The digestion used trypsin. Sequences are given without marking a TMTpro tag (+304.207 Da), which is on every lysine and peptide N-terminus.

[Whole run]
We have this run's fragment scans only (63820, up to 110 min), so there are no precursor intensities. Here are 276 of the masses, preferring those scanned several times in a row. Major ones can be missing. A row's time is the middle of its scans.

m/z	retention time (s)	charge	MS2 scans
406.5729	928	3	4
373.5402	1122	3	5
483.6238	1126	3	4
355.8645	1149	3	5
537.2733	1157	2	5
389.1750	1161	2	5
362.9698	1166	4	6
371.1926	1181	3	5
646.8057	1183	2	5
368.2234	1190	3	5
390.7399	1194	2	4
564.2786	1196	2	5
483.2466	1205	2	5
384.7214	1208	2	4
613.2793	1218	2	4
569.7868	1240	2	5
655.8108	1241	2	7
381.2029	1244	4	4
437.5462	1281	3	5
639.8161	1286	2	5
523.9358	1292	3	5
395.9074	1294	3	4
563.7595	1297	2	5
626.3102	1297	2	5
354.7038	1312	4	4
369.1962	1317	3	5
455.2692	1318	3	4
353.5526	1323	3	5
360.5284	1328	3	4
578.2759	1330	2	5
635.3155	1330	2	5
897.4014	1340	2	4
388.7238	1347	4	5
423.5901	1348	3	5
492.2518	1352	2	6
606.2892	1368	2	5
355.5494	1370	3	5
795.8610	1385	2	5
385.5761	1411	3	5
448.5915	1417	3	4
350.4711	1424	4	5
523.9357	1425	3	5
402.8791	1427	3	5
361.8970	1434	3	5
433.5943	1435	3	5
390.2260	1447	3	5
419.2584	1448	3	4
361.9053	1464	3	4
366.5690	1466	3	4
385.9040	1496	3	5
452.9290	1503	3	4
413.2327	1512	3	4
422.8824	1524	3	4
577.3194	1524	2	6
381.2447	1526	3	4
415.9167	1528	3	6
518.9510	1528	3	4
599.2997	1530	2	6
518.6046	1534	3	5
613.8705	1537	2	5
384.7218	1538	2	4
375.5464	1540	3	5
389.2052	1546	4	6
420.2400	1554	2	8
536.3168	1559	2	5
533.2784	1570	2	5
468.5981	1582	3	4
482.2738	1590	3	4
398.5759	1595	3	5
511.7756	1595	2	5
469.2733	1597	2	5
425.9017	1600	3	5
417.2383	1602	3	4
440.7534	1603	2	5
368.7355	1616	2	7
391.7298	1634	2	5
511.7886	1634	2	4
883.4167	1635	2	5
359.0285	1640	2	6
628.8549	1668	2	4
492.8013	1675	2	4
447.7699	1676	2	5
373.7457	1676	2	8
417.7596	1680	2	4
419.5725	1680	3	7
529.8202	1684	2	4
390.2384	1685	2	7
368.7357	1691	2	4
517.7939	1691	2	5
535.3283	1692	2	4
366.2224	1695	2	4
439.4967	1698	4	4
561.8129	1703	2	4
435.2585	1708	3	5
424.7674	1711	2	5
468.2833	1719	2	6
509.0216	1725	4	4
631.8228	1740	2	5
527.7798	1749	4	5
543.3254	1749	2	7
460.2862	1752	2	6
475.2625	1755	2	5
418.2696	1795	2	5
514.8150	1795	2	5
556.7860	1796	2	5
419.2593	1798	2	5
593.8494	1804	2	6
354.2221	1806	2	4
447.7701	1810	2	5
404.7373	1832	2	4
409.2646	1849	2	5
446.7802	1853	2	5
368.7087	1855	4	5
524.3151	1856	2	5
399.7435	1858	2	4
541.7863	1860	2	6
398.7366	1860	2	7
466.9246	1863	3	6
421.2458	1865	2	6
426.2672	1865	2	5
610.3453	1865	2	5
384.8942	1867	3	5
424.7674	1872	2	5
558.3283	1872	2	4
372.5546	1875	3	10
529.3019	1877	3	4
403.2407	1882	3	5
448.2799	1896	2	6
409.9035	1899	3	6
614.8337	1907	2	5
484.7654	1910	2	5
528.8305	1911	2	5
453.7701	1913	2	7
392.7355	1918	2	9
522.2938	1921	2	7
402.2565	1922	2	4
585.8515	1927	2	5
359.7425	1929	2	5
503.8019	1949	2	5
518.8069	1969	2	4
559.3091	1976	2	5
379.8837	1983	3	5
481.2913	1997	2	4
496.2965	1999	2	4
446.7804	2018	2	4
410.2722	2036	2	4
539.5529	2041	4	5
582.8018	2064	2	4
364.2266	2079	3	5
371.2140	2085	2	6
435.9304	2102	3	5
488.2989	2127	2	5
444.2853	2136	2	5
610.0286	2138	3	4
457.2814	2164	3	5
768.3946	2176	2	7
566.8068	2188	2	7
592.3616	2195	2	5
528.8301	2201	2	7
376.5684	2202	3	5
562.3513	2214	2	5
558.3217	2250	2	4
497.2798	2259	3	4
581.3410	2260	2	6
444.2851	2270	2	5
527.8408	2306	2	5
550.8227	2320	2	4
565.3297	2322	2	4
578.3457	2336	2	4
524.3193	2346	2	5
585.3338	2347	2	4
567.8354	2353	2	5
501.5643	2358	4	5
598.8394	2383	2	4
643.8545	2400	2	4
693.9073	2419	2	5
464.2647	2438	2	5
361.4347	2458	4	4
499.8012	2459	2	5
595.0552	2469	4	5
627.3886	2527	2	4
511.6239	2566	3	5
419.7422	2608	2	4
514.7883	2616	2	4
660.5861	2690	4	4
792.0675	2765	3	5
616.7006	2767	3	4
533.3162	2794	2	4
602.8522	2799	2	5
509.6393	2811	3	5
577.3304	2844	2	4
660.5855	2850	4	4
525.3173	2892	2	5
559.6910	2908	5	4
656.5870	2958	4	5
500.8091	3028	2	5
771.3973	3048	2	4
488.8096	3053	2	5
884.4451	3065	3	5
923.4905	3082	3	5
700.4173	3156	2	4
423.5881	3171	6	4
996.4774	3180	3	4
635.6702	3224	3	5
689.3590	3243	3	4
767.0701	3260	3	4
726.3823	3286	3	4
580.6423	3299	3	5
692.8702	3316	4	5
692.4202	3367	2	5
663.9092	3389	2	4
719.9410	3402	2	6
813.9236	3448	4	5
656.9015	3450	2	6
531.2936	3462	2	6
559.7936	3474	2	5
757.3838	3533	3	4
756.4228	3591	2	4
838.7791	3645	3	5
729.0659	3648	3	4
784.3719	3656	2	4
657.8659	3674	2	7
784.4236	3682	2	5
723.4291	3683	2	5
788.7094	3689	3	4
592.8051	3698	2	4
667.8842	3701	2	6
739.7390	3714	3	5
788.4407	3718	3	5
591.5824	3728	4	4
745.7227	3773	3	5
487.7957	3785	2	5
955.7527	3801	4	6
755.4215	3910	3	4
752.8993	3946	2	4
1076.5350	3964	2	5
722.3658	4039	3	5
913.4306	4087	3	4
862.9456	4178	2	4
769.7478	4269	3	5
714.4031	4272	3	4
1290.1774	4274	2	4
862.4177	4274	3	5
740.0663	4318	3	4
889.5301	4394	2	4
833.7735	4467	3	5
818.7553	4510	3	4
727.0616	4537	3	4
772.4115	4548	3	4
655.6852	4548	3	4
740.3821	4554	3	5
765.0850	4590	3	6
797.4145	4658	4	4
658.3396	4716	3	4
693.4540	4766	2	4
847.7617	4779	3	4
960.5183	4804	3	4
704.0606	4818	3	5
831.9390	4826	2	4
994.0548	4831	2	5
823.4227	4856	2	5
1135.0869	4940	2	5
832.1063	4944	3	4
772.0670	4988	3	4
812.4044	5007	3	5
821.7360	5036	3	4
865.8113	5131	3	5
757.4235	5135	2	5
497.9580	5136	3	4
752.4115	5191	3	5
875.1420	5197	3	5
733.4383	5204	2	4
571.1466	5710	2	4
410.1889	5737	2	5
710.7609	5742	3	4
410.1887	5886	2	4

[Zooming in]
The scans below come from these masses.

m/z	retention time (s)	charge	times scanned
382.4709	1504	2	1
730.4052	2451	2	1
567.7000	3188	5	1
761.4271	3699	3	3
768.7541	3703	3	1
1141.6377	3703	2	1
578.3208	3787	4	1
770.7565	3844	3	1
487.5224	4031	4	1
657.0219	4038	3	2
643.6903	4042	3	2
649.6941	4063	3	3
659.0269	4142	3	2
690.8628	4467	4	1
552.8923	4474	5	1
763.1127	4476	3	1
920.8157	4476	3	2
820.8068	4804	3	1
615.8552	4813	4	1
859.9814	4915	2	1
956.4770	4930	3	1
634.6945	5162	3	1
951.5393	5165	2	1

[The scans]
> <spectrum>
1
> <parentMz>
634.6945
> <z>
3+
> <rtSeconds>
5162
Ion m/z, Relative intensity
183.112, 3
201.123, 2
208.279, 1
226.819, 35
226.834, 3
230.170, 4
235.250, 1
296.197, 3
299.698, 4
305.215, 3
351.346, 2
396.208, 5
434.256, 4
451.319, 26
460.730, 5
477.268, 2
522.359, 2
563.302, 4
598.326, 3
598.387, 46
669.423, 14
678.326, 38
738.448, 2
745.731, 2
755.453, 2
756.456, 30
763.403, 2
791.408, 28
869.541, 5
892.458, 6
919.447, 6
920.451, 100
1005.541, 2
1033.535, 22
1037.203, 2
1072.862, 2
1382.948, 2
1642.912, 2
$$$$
Identified fragments:
m/z 451.32: y1+ +K
m/z 598.39: y2+ +F
m/z 299.70: y2++
m/z 669.42: y3+ +A
m/z 756.46: y4+ +S
m/z 869.54: y5+ +I
m/z 434.26: b1+ +E
m/z 563.30: b2+ +E
m/z 678.33: b3+ +D
m/z 791.41: b4+ +L
m/z 920.45: b5+ +E
m/z 1033.54: b6+ +I
m/z 738.45: y4-H2O+
m/z 892.46: a5+
m/z 1005.54: a6+
m/z 183.11: int IS-H2O
m/z 201.12: int IS
m/z 305.22: whole tag
Suggested sequence: EEDLEIISAFK
Estimated confidence: 0.99

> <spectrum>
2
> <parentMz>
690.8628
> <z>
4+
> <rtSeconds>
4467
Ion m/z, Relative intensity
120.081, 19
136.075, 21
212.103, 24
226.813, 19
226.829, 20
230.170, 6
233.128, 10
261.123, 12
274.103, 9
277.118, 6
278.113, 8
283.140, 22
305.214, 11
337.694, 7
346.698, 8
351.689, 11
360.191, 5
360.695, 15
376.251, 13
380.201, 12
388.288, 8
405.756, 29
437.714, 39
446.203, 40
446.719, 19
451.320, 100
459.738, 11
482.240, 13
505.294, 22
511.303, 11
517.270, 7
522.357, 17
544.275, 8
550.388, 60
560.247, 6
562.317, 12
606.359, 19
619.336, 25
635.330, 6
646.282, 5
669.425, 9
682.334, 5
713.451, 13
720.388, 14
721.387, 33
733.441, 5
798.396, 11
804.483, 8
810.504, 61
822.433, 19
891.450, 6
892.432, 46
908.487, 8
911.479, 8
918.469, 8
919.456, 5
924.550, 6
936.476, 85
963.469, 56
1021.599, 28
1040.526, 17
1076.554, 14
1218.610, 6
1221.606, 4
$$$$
Identified fragments:
m/z 451.32: y1+ +K
m/z 550.39: y2+ +V
m/z 713.45: y3+ +Y
m/z 810.50: y4+ +P
m/z 405.76: y4++
m/z 924.55: y5+ +N
m/z 1021.60: y6+ +P
m/z 511.30: y6++
m/z 376.25: b1+ +A
m/z 505.29: b2+ +E
m/z 562.32: b3+ +G
m/z 619.34: b4+ +G
m/z 720.39: b5+ +T
m/z 892.43: b7+ +GD
m/z 963.47: b8+ +A
m/z 1076.55: b9+ +I
m/z 212.10: int PN
m/z 233.13: int PY-CO
m/z 261.12: int PY
m/z 274.10: int TGD
m/z 277.12: int FE
m/z 360.19: int PYV
m/z 120.08: Imm-F
m/z 136.08: Imm-Y
m/z 305.21: whole tag
Suggested sequence: AEGGTGDAISGFEGSVPNPYVK
Estimated confidence: 0.99
Looks chimeric with: NDTYLEYEAFAK (3+), giving y2+ 522.36, b3+ 635.33, y3+ 669.43, b4+ 798.40, b5+ 911.48, b6+ 1040.53

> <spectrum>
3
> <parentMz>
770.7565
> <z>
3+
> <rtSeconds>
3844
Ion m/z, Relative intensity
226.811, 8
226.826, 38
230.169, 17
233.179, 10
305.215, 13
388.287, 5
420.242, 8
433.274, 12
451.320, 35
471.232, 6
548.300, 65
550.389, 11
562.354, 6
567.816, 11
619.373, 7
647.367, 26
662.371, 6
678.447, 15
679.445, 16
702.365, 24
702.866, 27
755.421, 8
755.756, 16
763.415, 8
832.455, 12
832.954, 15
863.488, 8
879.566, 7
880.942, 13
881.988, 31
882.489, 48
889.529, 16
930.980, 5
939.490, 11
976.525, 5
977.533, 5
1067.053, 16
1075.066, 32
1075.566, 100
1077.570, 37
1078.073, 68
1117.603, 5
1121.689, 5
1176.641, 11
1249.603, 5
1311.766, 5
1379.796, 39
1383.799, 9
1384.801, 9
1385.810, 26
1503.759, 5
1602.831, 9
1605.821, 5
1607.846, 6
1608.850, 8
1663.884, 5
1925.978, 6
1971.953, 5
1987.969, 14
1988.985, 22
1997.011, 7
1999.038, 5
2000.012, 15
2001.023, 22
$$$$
Identified fragments:
m/z 451.32: y1+ +K
m/z 550.39: y2+ +V
m/z 1176.64: y8+
m/z 1663.88: y12+
m/z 832.46: y12++
m/z 881.99: y13++ +V
m/z 433.27: b1+ +Q
m/z 548.30: b2+ +D
m/z 647.37: b3+ +V
m/z 567.82: b7++
m/z 702.37: b10++ +PGD
m/z 880.94: b13++ +T(fo)VE
m/z 889.53: y5-H2O+
m/z 930.98: y14-NH3++
m/z 1117.60: b7-NH3+
m/z 619.37: a3+
m/z 305.22: whole tag
m/z 702.87: b10++ isotope
m/z 832.95: y12++ isotope
m/z 882.49: y13++ isotope
Suggested sequence: QDVPSFRPGDT(fo)VEVK
Estimated confidence: 0.85

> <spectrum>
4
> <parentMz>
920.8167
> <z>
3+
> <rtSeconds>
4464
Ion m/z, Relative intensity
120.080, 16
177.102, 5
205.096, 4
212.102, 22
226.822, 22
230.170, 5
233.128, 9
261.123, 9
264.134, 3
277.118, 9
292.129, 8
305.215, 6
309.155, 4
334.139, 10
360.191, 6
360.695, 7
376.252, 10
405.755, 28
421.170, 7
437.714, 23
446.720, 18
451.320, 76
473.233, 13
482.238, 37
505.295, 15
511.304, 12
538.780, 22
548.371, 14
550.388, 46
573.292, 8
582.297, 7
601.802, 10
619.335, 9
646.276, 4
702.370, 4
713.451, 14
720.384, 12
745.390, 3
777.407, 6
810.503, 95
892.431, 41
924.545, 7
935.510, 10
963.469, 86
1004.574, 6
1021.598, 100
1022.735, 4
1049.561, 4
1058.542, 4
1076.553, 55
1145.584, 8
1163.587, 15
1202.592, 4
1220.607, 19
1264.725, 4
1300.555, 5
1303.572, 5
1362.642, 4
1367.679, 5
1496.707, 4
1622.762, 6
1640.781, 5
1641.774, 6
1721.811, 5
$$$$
The same neutral mass as scan 2, at another charge and at about the same time. Recurring here: scan 2's y1+, y2+, y3+, y4+, y4++, y5+, y6+ and y6++.
Identified fragments:
m/z 451.32: y1+ +K
m/z 550.39: y2+ +V
m/z 713.45: y3+ +Y
m/z 810.50: y4+ +P
m/z 405.76: y4++
m/z 924.55: y5+ +N
m/z 1021.60: y6+ +P
m/z 511.30: y6++
m/z 1264.73: y9+ +GSV
m/z 376.25: b1+ +A
m/z 505.30: b2+ +E
m/z 619.34: b4+ +GG
m/z 720.38: b5+ +T
m/z 777.41: b6+ +G
m/z 892.43: b7+ +D
m/z 963.47: b8+ +A
m/z 1076.55: b9+ +I
m/z 1163.59: b10+ +S
m/z 1220.61: b11+ +G
m/z 1367.68: b12+ +F
m/z 1496.71: b13+ +E
m/z 1640.78: b15+ +GS
m/z 1004.57: y6-NH3+
m/z 702.37: b5-H2O+
m/z 1058.54: b9-H2O+
m/z 1145.58: b10-H2O+
m/z 1202.59: b11-H2O+
m/z 1622.76: b15-H2O+
m/z 177.10: int GF-CO
m/z 205.10: int GF
m/z 212.10: int PN
m/z 233.13: int PY-CO
m/z 261.12: int PY
m/z 277.12: int FE
m/z 292.13: int SGF
m/z 309.16: int PNP
m/z 334.14: int GFE
m/z 360.19: int PYV
m/z 421.17: int SGFE
m/z 120.08: Imm-F
m/z 305.22: whole tag
m/z 1641.77: b15+ isotope
Suggested sequence: AEGGTGDAISGFEGSVPNPYVK
Estimated confidence: 0.99

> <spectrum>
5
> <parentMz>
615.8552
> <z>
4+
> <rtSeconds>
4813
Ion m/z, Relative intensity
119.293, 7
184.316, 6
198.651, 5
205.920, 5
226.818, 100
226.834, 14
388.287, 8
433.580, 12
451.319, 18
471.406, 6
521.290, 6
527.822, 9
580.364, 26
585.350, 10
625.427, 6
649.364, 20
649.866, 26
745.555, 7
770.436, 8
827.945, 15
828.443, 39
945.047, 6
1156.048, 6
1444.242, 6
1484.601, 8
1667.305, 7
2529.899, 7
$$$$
Identified fragments:
m/z 451.32: y1+ +K
m/z 580.36: y2+ +E
m/z 521.29: b2+ +SE
m/z 527.82: b4++ +TK
m/z 649.36: b6++ +NE
m/z 770.44: b8++ +LE
m/z 827.95: b9++ +D
m/z 649.87: b6++ isotope
Suggested sequence: SETKNELEDLLEK
Estimated confidence: 0.99

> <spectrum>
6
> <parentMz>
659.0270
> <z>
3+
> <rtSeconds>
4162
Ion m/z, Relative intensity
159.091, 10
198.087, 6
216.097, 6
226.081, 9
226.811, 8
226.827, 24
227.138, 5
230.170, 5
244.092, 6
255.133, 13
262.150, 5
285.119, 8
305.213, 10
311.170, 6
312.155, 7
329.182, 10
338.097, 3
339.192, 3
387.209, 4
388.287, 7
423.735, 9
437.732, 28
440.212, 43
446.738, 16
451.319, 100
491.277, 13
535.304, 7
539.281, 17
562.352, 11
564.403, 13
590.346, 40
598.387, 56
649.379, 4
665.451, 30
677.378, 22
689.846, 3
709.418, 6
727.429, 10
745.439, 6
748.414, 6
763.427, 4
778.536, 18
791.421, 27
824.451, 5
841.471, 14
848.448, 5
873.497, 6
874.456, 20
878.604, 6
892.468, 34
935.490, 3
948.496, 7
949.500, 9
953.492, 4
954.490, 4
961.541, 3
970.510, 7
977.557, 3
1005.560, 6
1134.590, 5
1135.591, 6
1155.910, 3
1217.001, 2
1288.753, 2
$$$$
Identified fragments:
m/z 451.32: y1+ +K
m/z 598.39: y2+ +F
m/z 727.43: y3+ +E
m/z 841.47: y4+ +N
m/z 970.51: y5+ +E
m/z 491.28: b2+ +T(fo)G
m/z 590.35: b3+ +V
m/z 677.38: b4+ +S
m/z 791.42: b5+ +N
m/z 892.47: b6+ +T
m/z 1005.56: b7+ +L
m/z 1134.59: b8+ +E
m/z 709.42: y3-H2O+
m/z 824.45: y4-NH3+
m/z 953.49: y5-NH3+
m/z 874.46: b6-H2O+
m/z 562.35: a3+
m/z 649.38: a4+
m/z 763.43: a5+
m/z 977.56: a7+
m/z 198.09: int NT-H2O
m/z 216.10: int NT
m/z 226.08: int EN-H2O
m/z 244.09: int EN
m/z 311.17: int NTL-H2O
m/z 329.18: int NTL
m/z 305.21: whole tag
m/z 954.49: y5-NH3+ isotope
m/z 1135.59: b8+ isotope
Suggested sequence: T(fo)GVSNTLENEFK
Estimated confidence: 0.85

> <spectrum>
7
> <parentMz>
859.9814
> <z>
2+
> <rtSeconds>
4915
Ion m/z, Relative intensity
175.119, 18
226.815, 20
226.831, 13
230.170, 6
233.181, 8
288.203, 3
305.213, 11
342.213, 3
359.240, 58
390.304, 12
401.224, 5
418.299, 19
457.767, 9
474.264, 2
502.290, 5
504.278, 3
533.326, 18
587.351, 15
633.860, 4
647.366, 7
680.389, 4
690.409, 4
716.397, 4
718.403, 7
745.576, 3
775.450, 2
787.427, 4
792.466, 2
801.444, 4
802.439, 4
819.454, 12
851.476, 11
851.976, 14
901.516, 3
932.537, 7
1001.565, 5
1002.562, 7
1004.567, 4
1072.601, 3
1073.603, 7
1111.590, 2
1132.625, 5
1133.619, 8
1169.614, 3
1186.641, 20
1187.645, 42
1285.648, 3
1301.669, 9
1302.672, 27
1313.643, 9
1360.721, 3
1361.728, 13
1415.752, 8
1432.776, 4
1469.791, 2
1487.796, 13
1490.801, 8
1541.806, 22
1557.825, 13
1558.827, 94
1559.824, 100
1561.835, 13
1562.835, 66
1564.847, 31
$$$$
Identified fragments:
m/z 175.12: y1+ +R
m/z 288.20: y2+ +L
m/z 359.24: y3+ +A
m/z 474.26: y4+ +D
m/z 587.35: y5+ +L
m/z 716.40: y6+ +E
m/z 787.43: y7+ +A
m/z 1001.57: y9+ +TL
m/z 1072.60: y10+ +A
m/z 1186.64: y11+ +N
m/z 1301.67: y12+ +D
m/z 418.30: b1+ +I
m/z 533.33: b2+ +D
m/z 647.37: b3+ +N
m/z 718.40: b4+ +A
m/z 819.45: b5+ +T
m/z 932.54: b6+ +L
m/z 1132.63: b8+ +AE
m/z 1360.72: b10+ +LD
m/z 342.21: y3-NH3+
m/z 1169.61: y11-NH3+
m/z 801.44: b5-H2O+
m/z 390.30: a1+
m/z 690.41: a4+
m/z 851.48: parent-NH3++
m/z 305.21: whole tag
m/z 851.98: parent-NH3++ isotope
Suggested sequence: IDNATLAELDALR
Estimated confidence: 0.99

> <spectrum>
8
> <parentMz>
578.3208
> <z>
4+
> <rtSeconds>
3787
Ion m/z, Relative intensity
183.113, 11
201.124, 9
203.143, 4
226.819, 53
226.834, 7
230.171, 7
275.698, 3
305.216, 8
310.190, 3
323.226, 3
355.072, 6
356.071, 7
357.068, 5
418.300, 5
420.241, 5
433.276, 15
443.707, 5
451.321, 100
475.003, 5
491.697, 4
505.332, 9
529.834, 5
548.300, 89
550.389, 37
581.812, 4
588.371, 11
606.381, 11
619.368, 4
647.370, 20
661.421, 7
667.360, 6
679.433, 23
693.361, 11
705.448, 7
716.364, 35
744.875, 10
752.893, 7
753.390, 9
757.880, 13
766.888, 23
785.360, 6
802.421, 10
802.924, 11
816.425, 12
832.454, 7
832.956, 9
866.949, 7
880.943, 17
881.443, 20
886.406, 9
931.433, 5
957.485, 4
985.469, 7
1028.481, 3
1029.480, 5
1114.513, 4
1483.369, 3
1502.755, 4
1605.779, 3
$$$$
Same neutral mass as scan 3, in a different charge state. A modification may sit on another residue here, which would move the fragments between the two sites. Shared peaks include scan 3's b1+, b2+, b3+, b13++, y1+, y2+ and y12++.
Identified fragments:
m/z 451.32: y1+ +K
m/z 550.39: y2+ +V
m/z 275.70: y2++
m/z 679.43: y3+ +E
m/z 832.45: y12++
m/z 433.28: b1+ +Q
m/z 548.30: b2+ +D
m/z 647.37: b3+ +V
m/z 581.81: b7++
m/z 716.36: b10++ +PGD
m/z 766.89: b11++ +T
m/z 816.43: b12++ +V
m/z 880.94: b13++ +E
m/z 661.42: y3-H2O+
m/z 757.88: b11-H2O++
m/z 619.37: a3+
m/z 183.11: int TV-H2O
m/z 201.12: int TV
m/z 305.22: whole tag
m/z 832.96: y12++ isotope
m/z 881.44: b13++ isotope
Suggested sequence: QDVPS(fo)FRPGDTVEVK
Estimated confidence: 0.85

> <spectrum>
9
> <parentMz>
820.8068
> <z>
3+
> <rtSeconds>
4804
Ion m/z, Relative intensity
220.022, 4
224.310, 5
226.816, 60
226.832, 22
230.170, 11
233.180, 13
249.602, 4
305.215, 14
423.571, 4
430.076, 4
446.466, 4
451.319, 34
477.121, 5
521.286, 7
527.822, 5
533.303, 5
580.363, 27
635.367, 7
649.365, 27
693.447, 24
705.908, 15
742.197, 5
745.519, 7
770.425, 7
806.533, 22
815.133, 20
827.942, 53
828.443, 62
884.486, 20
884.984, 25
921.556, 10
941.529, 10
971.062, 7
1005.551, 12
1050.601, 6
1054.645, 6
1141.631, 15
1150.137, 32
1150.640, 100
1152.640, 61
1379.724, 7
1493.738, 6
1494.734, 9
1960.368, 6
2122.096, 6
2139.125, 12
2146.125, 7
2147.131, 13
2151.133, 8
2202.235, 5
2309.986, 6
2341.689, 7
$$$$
Same neutral mass as scan 5, at another charge and at about the same time. The peaks in common include scan 5's b2+, b4++, b6++, b8++, b9++, y1+ and y2+.
Identified fragments:
m/z 451.32: y1+ +K
m/z 580.36: y2+ +E
m/z 693.45: y3+ +L
m/z 806.53: y4+ +L
m/z 921.56: y5+ +D
m/z 1050.60: y6+ +E
m/z 521.29: b2+ +SE
m/z 1054.65: b4+ +TK
m/z 527.82: b4++
m/z 649.37: b6++ +NE
m/z 705.91: b7++ +L
m/z 770.43: b8++ +E
m/z 827.94: b9++ +D
m/z 884.49: b10++ +L
m/z 1005.55: b12++ +LE
m/z 815.13: parent-NH3+++
m/z 305.22: whole tag
m/z 828.44: b9++ isotope
m/z 884.98: b10++ isotope
Suggested sequence: SETKNELEDLLEK
Estimated confidence: 0.99

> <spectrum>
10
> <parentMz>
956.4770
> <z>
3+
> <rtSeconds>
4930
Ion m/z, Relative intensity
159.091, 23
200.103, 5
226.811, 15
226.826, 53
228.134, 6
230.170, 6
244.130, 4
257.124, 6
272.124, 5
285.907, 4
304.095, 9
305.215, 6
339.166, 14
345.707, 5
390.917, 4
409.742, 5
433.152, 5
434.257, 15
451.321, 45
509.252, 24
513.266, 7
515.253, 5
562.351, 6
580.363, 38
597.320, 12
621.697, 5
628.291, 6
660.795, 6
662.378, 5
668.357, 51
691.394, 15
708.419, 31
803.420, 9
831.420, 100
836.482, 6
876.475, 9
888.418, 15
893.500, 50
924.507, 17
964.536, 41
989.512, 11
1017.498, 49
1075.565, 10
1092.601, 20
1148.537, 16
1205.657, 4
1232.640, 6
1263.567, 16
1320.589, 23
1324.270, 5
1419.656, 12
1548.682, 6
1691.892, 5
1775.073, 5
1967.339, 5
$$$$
Identified fragments:
m/z 451.32: y1+ +K
m/z 580.36: y2+ +E
m/z 708.42: y3+ +Q
m/z 836.48: y4+ +Q
m/z 893.50: y5+ +G
m/z 964.54: y6+ +A
m/z 1092.60: y7+ +Q
m/z 434.26: b1+ +E
m/z 597.32: b2+ +Y
m/z 668.36: b3+ +A
m/z 831.42: b4+ +Y
m/z 1017.50: b5+ +W
m/z 1148.54: b6+ +M
m/z 1263.57: b7+ +D
m/z 1320.59: b8+ +G
m/z 1419.66: b9+ +V
m/z 562.35: y2-H2O+
m/z 691.39: y3-NH3+
m/z 345.71: y3-H2O++
m/z 409.74: y4-H2O++
m/z 876.48: y5-NH3+
m/z 1075.57: y7-NH3+
m/z 803.42: a4+
m/z 200.10: int QA
m/z 228.13: int NL
m/z 257.12: int QQ
m/z 272.12: int DGV
m/z 304.10: int MDG
m/z 433.15: int WMD
m/z 159.09: Imm-W
m/z 305.22: whole tag
Suggested sequence: EYAYWMDGVENLQAGQQEK
Estimated confidence: 0.99

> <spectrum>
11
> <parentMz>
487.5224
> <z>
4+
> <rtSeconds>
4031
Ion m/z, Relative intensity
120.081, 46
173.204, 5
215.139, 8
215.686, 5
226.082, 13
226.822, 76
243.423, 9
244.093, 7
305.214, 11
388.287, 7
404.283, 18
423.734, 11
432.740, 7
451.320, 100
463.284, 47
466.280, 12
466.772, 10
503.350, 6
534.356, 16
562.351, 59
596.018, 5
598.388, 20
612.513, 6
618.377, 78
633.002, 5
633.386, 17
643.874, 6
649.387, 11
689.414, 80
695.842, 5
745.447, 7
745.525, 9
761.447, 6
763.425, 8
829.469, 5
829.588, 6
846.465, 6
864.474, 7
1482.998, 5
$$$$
Compared with scan 6, this peptide measures about 28.00 Da lighter. Shared peaks include scan 6's y1+ and y2+. Moved by the same mass: scan 6's b2+ to 463.28, b3+ to 562.35, b4+ to 649.39, b5+ to 763.43, b6+ to 864.47.
Identified fragments:
m/z 451.32: y1+ +K
m/z 598.39: y2+ +F
m/z 463.28: b2+ +TG
m/z 562.35: b3+ +V
m/z 649.39: b4+ +S
m/z 763.43: b5+ +N
m/z 864.47: b6+ +T
m/z 846.47: b6-H2O+
m/z 534.36: a3+
m/z 215.14: int TL
m/z 226.08: int EN-H2O
m/z 244.09: int EN
m/z 120.08: Imm-F
m/z 305.21: whole tag
Suggested sequence: TGVSNTLENEFK
Estimated confidence: 0.99

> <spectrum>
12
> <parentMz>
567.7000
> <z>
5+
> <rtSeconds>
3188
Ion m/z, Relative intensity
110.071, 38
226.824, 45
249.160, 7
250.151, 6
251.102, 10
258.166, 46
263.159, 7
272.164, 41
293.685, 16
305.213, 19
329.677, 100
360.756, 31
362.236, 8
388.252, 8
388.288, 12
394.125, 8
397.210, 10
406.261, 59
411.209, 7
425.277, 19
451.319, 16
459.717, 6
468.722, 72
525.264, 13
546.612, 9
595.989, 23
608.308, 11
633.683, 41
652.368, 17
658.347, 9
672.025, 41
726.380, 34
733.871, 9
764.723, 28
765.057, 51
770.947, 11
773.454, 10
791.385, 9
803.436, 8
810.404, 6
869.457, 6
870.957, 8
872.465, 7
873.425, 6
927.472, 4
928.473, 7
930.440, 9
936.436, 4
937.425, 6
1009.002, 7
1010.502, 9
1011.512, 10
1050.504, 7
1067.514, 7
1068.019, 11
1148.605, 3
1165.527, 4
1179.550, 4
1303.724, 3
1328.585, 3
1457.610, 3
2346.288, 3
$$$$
Identified fragments:
m/z 451.32: y1+ +K
m/z 360.76: y3++ +LR
m/z 425.28: y4++ +E
m/z 1303.72: y8+
m/z 652.37: y8++
m/z 595.99: y11+++ +YYR
m/z 633.68: y12+++ +L
m/z 672.03: y13+++ +D
m/z 726.38: y14+++ +Y
m/z 764.72: y15+++ +D
m/z 810.40: y16+++ +H
m/z 406.26: b1+ +T
m/z 272.16: b2++ +H
m/z 658.35: b3+ +D
m/z 329.68: b3++
m/z 411.21: b4++ +Y
m/z 936.44: b5+ +D
m/z 468.72: b5++
m/z 525.26: b6++ +L
m/z 803.44: y10-NH3++
m/z 263.16: b2-H2O++
m/z 459.72: b5-H2O++
m/z 394.13: int DYD
m/z 110.07: Imm-H
m/z 305.21: whole tag
m/z 765.06: y15+++ isotope
Suggested sequence: THDYDLYYRPNQDELRK
Estimated confidence: 0.99

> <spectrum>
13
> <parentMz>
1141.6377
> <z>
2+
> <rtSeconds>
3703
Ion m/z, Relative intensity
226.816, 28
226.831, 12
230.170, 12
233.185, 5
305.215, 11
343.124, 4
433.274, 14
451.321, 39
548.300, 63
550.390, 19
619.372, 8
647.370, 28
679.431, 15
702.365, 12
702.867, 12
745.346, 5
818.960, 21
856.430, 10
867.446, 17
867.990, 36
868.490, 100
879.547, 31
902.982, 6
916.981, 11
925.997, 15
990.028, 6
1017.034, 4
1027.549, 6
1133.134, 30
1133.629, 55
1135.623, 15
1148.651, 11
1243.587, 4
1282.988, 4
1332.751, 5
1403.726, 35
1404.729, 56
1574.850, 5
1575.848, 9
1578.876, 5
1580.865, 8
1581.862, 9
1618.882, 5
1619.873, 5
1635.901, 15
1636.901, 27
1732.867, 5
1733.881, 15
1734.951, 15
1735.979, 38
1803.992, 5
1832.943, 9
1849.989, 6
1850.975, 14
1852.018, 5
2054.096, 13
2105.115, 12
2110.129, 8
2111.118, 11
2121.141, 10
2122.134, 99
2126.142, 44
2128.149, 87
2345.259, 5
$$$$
Against scan 3, this peptide measures about 27.99 Da lighter. Shared peaks include scan 3's b1+, b2+, b3+, b10++, y1+ and y2+. Shifted by that mass, divided by the ion's charge: that scan's y8+ to 1148.65, y12+ to 1635.90, y13++ to 867.99.
Identified fragments:
m/z 451.32: y1+ +K
m/z 550.39: y2+ +V
m/z 679.43: y3+ +E
m/z 879.55: y5+ +TV
m/z 1148.65: y8+ +PGD
m/z 1635.90: y12+
m/z 867.99: y13++ +V
m/z 1849.99: y14+ +D
m/z 433.27: b1+ +Q
m/z 548.30: b2+ +D
m/z 647.37: b3+ +V
m/z 1403.73: b10+
m/z 702.37: b10++
m/z 1732.87: b13+ +TVE
m/z 1618.88: y12-NH3+
m/z 916.98: y14-NH3++
m/z 619.37: a3+
m/z 1133.13: parent-NH3++
m/z 305.22: whole tag
m/z 702.87: b10++ isotope
m/z 1133.63: parent-NH3++ isotope
m/z 1404.73: b10+ isotope
m/z 1619.87: y12-NH3+ isotope
m/z 1636.90: y12+ isotope
Suggested sequence: QDVPSFRPGDTVEVK
Estimated confidence: 0.99

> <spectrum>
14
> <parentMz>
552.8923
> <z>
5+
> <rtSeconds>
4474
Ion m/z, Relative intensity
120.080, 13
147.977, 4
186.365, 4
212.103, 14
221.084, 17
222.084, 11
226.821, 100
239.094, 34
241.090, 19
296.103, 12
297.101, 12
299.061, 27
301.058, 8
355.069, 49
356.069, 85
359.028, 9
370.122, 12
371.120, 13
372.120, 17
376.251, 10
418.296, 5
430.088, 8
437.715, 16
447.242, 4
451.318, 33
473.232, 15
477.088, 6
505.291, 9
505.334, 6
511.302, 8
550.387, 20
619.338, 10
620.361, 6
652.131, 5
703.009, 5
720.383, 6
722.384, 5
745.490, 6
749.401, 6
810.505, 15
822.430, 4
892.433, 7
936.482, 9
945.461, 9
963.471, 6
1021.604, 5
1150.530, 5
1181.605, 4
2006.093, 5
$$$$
Same neutral mass as scan 2, in a different charge state and at about the same time. The peaks in common include scan 2's b5+, b7+, b8+, y1+, y2+, y4+, y6+ and y6++.
Identified fragments:
m/z 451.32: y1+ +K
m/z 550.39: y2+ +V
m/z 810.51: y4+ +PY
m/z 1021.60: y6+ +PN
m/z 511.30: y6++
m/z 376.25: b1+ +A
m/z 505.29: b2+ +E
m/z 619.34: b4+ +GG
m/z 720.38: b5+ +T
m/z 892.43: b7+ +GD
m/z 963.47: b8+ +A
m/z 945.46: b8-H2O+
m/z 120.08: Imm-F
Suggested sequence: AEGGTGDAISGFEGSVPNPYVK
Estimated confidence: 0.90

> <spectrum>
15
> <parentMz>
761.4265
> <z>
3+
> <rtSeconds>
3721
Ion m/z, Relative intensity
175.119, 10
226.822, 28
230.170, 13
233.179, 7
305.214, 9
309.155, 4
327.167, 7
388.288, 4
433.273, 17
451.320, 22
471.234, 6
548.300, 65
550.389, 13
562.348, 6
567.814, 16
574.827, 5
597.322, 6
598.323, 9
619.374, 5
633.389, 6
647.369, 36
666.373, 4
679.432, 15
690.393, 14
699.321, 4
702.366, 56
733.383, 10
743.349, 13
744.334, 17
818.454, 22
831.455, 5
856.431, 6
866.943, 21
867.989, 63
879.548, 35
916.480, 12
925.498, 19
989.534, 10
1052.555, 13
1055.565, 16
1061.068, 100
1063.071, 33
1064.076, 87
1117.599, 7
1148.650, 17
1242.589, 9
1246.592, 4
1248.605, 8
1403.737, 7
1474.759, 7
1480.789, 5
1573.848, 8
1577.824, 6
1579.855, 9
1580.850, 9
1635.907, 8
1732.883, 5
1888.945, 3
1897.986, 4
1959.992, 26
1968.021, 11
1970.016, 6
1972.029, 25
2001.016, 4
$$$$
Same neutral mass as scan 13, in a different charge state and at about the same time. The peaks in common include that scan's b13+, y1+, y2+, y3+, y5+, y8+, y12+ and y13++.
Identified fragments:
m/z 451.32: y1+ +K
m/z 550.39: y2+ +V
m/z 679.43: y3+ +E
m/z 879.55: y5+ +TV
m/z 1148.65: y8+ +PGD
m/z 574.83: y8++
m/z 1635.91: y12+
m/z 818.45: y12++
m/z 867.99: y13++ +V
m/z 925.50: y14++ +D
m/z 433.27: b1+ +Q
m/z 548.30: b2+ +D
m/z 647.37: b3+ +V
m/z 831.46: b5+ +PS
m/z 567.81: b7++ +FR
m/z 1403.74: b10+ +PGD
m/z 702.37: b10++
m/z 1732.88: b13+ +TVE
m/z 866.94: b13++
m/z 916.48: b14++ +V
m/z 1117.60: b7-NH3+
m/z 619.37: a3+
m/z 305.21: whole tag
Suggested sequence: QDVPSFRPGDTVEVK
Estimated confidence: 0.99

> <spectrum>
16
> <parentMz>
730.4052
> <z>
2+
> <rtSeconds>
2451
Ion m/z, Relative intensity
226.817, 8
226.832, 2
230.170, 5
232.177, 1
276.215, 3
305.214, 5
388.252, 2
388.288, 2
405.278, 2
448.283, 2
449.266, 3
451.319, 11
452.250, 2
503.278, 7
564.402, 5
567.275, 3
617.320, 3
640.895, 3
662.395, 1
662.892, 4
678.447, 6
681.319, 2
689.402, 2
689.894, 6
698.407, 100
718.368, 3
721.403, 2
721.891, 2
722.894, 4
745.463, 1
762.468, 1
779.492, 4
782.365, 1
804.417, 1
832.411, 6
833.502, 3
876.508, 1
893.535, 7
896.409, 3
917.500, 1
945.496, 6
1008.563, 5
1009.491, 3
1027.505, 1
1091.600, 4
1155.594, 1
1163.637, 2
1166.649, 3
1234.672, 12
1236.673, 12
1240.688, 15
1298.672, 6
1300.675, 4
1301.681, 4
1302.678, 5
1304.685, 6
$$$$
Identified fragments:
m/z 451.32: y1+ +K
m/z 564.40: y2+ +L
m/z 678.45: y3+ +N
m/z 779.49: y4+ +T
m/z 893.54: y5+ +N
m/z 1008.56: y6+ +D
m/z 452.25: b1+ +M(ox)
m/z 567.28: b2+ +D
m/z 681.32: b3+ +N
m/z 782.37: b4+ +T
m/z 896.41: b5+ +N
m/z 1009.49: b6+ +L
m/z 762.47: y4-NH3+
m/z 876.51: y5-NH3+
m/z 503.28: b2-CH4SO+
m/z 617.32: b3-CH4SO+
m/z 718.37: b4-CH4SO+
m/z 832.41: b5-CH4SO+
m/z 945.50: b6-CH4SO+
m/z 698.41: parent-CH4SO++
m/z 721.40: parent-H2O++
m/z 721.89: parent-NH3++
m/z 305.21: whole tag
Suggested sequence: M(ox)DNTNLK
Estimated confidence: 0.99

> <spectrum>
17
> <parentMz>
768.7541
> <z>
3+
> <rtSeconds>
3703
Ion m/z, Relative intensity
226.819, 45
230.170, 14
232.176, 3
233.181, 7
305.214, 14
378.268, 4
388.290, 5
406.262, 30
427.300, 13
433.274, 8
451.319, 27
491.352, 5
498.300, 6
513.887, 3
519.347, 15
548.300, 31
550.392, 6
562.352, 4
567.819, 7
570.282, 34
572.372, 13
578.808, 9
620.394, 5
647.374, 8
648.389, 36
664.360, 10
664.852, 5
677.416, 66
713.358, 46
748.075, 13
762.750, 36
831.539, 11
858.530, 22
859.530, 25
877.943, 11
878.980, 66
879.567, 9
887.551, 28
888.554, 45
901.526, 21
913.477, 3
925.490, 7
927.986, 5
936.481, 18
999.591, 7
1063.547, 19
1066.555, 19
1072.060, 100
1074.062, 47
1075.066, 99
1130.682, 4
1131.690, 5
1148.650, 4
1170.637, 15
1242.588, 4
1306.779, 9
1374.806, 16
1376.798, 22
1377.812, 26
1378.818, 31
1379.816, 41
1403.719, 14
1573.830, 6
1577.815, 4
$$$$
Compared with scan 13, this peptide measures about 21.98 Da heavier. Recurring here: scan 13's b1+, b2+, b3+, b10+, y1+ and y2+. Shifted by that mass, divided by the ion's charge: scan 13's y5+ to 901.53, y8+ to 1170.64, y13++ to 878.98.
Identified fragments:
m/z 451.32: y1+ +K
m/z 550.39: y2+ +V
m/z 901.53: y5+ +TVE(na)
m/z 1170.64: y8+ +PGD
m/z 878.98: y13++
m/z 936.48: y14++ +D
m/z 433.27: b1+ +Q
m/z 548.30: b2+ +D
m/z 647.37: b3+ +V
m/z 567.82: b7++
m/z 1403.72: b10+ +PGD
m/z 877.94: b13++ +TVE(na)
m/z 927.99: y14-NH3++
m/z 762.75: parent-H2O+++
m/z 305.21: whole tag
Suggested sequence: QDVPSFRPGDTVEVK plus a sodium ion in place of a proton (+21.982 Da), site not determined
Estimated confidence: 0.90

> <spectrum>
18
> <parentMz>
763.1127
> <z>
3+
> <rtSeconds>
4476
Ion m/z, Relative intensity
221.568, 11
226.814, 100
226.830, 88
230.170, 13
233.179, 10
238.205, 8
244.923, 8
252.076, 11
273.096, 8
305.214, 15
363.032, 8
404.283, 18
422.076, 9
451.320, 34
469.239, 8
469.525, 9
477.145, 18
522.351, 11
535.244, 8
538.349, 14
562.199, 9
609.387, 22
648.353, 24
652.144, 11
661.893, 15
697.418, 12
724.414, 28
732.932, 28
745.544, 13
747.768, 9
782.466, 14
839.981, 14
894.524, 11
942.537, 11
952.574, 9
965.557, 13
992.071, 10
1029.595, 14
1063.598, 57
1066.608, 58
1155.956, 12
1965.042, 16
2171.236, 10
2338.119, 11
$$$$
Identified fragments:
m/z 451.32: y1+ +K
m/z 538.35: y2+ +S
m/z 609.39: y3+ +A
m/z 724.41: y4+ +D
m/z 894.52: y6+ +AV
m/z 965.56: y7+ +A
m/z 942.54: y12++
m/z 404.28: b1+ +V
m/z 648.35: b3+ +ED
m/z 661.89: b6++ +ELK
m/z 697.42: b7++ +A
m/z 732.93: b8++ +A
m/z 782.47: b9++ +V
m/z 839.98: b10++ +D
m/z 305.21: whole tag
Suggested sequence: VEDELKAAVDASK
Estimated confidence: 0.99

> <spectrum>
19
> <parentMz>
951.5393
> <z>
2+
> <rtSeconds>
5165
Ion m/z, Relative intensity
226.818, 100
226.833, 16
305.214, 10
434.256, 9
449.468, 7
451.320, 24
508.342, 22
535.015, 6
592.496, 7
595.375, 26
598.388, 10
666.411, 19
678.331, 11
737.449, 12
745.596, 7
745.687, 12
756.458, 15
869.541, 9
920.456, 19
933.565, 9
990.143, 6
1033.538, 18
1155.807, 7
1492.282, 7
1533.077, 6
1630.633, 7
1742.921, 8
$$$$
The same neutral mass as scan 1, at another charge and at about the same time. Recurring here: that scan's b1+, b3+, b5+, b6+, y1+, y2+, y4+ and y5+.
Identified fragments:
m/z 451.32: y1+ +K
m/z 598.39: y2+ +F
m/z 756.46: y4+ +SA
m/z 869.54: y5+ +I
m/z 434.26: b1+ +E
m/z 678.33: b3+ +ED
m/z 920.46: b5+ +LE
m/z 1033.54: b6+ +I
m/z 305.21: whole tag
Suggested sequence: EEDLEIISAFK
Estimated confidence: 0.99

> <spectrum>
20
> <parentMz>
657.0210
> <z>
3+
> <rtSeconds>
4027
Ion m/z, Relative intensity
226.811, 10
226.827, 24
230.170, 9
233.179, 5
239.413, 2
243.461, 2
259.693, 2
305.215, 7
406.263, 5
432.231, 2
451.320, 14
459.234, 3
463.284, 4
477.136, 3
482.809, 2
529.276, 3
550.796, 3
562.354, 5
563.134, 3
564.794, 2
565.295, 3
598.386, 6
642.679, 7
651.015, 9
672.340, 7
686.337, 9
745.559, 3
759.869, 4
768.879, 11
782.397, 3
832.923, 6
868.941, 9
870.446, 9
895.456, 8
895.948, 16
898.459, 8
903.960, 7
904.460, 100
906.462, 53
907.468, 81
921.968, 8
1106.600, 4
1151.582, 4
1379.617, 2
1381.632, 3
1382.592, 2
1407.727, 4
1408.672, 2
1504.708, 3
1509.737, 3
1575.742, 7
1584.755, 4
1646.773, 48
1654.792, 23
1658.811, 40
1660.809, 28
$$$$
Identified fragments:
m/z 451.32: y1+ +K
m/z 598.39: y2+ +F
m/z 432.23: y4++ +NE(na)
m/z 782.40: y11++
m/z 406.26: b1+ +T
m/z 463.28: b2+ +G
m/z 562.35: b3+ +V
m/z 1106.60: b8+
m/z 651.02: parent-H2O+++
m/z 305.22: whole tag
Suggested sequence: TGVSNTLENEFK and a sodium ion in place of a proton (+21.982 Da), position not fixed by the fragments
Estimated confidence: 0.40

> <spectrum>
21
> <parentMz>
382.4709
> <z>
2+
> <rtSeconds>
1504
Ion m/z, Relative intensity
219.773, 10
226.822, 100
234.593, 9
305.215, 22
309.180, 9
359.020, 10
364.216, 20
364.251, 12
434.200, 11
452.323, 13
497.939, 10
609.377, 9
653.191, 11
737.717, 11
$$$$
Identified fragments: -
Suggested sequence: no peptide assigned

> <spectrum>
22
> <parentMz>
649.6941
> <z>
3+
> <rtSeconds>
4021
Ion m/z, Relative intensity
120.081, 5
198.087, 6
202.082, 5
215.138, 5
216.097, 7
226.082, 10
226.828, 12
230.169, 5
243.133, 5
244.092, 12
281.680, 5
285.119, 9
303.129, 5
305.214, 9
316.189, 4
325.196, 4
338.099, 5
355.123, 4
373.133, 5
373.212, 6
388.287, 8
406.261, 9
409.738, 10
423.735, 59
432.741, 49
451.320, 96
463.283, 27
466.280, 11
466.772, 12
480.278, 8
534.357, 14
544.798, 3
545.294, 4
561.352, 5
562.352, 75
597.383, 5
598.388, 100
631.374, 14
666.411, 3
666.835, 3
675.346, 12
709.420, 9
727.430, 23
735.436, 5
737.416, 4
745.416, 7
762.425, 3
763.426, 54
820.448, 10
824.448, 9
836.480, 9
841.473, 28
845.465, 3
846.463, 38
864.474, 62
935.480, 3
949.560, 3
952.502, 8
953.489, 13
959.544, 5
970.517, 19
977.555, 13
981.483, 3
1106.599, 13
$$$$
Same neutral mass as scan 11, in a different charge state and at about the same time. Shared peaks include scan 11's b2+, b3+, b5+, b6+, y1+ and y2+.
Identified fragments:
m/z 451.32: y1+ +K
m/z 598.39: y2+ +F
m/z 727.43: y3+ +E
m/z 841.47: y4+ +N
m/z 970.52: y5+ +E
m/z 406.26: b1+ +T
m/z 463.28: b2+ +G
m/z 562.35: b3+ +V
m/z 763.43: b5+ +SN
m/z 864.47: b6+ +T
m/z 977.56: b7+ +L
m/z 1106.60: b8+ +E
m/z 709.42: y3-H2O+
m/z 824.45: y4-NH3+
m/z 952.50: y5-H2O+
m/z 953.49: y5-NH3+
m/z 631.37: b4-H2O+
m/z 745.42: b5-H2O+
m/z 846.46: b6-H2O+
m/z 959.54: b7-H2O+
m/z 534.36: a3+
m/z 735.44: a5+
m/z 836.48: a6+
m/z 949.56: a7+
m/z 198.09: int NT-H2O
m/z 202.08: int SN
m/z 215.14: int TL
m/z 216.10: int NT
m/z 226.08: int EN-H2O
m/z 243.13: int LE
m/z 244.09: int EN
m/z 285.12: int SNT-H2O
m/z 303.13: int SNT
m/z 355.12: int ENE-H2O
m/z 373.13: int ENE
m/z 120.08: Imm-F
m/z 305.21: whole tag
Suggested sequence: TGVSNTLENEFK
Estimated confidence: 0.99

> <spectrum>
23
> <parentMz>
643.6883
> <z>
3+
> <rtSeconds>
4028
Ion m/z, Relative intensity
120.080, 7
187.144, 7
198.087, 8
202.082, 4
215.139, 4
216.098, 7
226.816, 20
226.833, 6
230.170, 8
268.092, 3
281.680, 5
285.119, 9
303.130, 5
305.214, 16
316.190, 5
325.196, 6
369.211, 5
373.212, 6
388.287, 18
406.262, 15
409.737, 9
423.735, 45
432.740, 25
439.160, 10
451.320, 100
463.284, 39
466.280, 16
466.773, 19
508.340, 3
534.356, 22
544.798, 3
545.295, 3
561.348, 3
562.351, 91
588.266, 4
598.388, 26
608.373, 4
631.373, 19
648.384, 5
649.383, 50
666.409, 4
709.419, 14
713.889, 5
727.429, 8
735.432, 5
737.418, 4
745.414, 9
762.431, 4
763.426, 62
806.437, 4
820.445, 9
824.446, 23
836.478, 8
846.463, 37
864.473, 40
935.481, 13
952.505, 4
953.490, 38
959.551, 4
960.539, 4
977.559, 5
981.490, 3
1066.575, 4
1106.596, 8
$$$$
Identified fragments: -
Suggested sequence: no reliable match

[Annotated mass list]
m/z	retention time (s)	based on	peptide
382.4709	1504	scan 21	not assigned
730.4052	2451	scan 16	M(ox)DNTNLK
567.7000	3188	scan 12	THDYDLYYRPNQDELRK
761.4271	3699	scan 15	QDVPSFRPGDTVEVK
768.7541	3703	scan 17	QDVPSFRPGDTVEVK plus a sodium ion in place of a proton (+21.982 Da), site not determined
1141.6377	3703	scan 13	QDVPSFRPGDTVEVK
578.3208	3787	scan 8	QDVPS(fo)FRPGDTVEVK
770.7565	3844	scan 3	QDVPSFRPGDT(fo)VEVK
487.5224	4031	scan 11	TGVSNTLENEFK
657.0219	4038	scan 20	TGVSNTLENEFK + a sodium ion in place of a proton (+21.982 Da) (site open) (only a guess)
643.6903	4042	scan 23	not assigned
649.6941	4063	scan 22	TGVSNTLENEFK
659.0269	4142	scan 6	T(fo)GVSNTLENEFK
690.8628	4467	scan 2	AEGGTGDAISGFEGSVPNPYVK
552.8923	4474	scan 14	AEGGTGDAISGFEGSVPNPYVK
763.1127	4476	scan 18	VEDELKAAVDASK
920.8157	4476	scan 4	AEGGTGDAISGFEGSVPNPYVK
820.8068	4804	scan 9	SETKNELEDLLEK
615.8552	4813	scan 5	SETKNELEDLLEK
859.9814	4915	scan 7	IDNATLAELDALR
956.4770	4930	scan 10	EYAYWMDGVENLQAGQQEK
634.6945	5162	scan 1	EEDLEIISAFK
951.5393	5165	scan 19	EEDLEIISAFK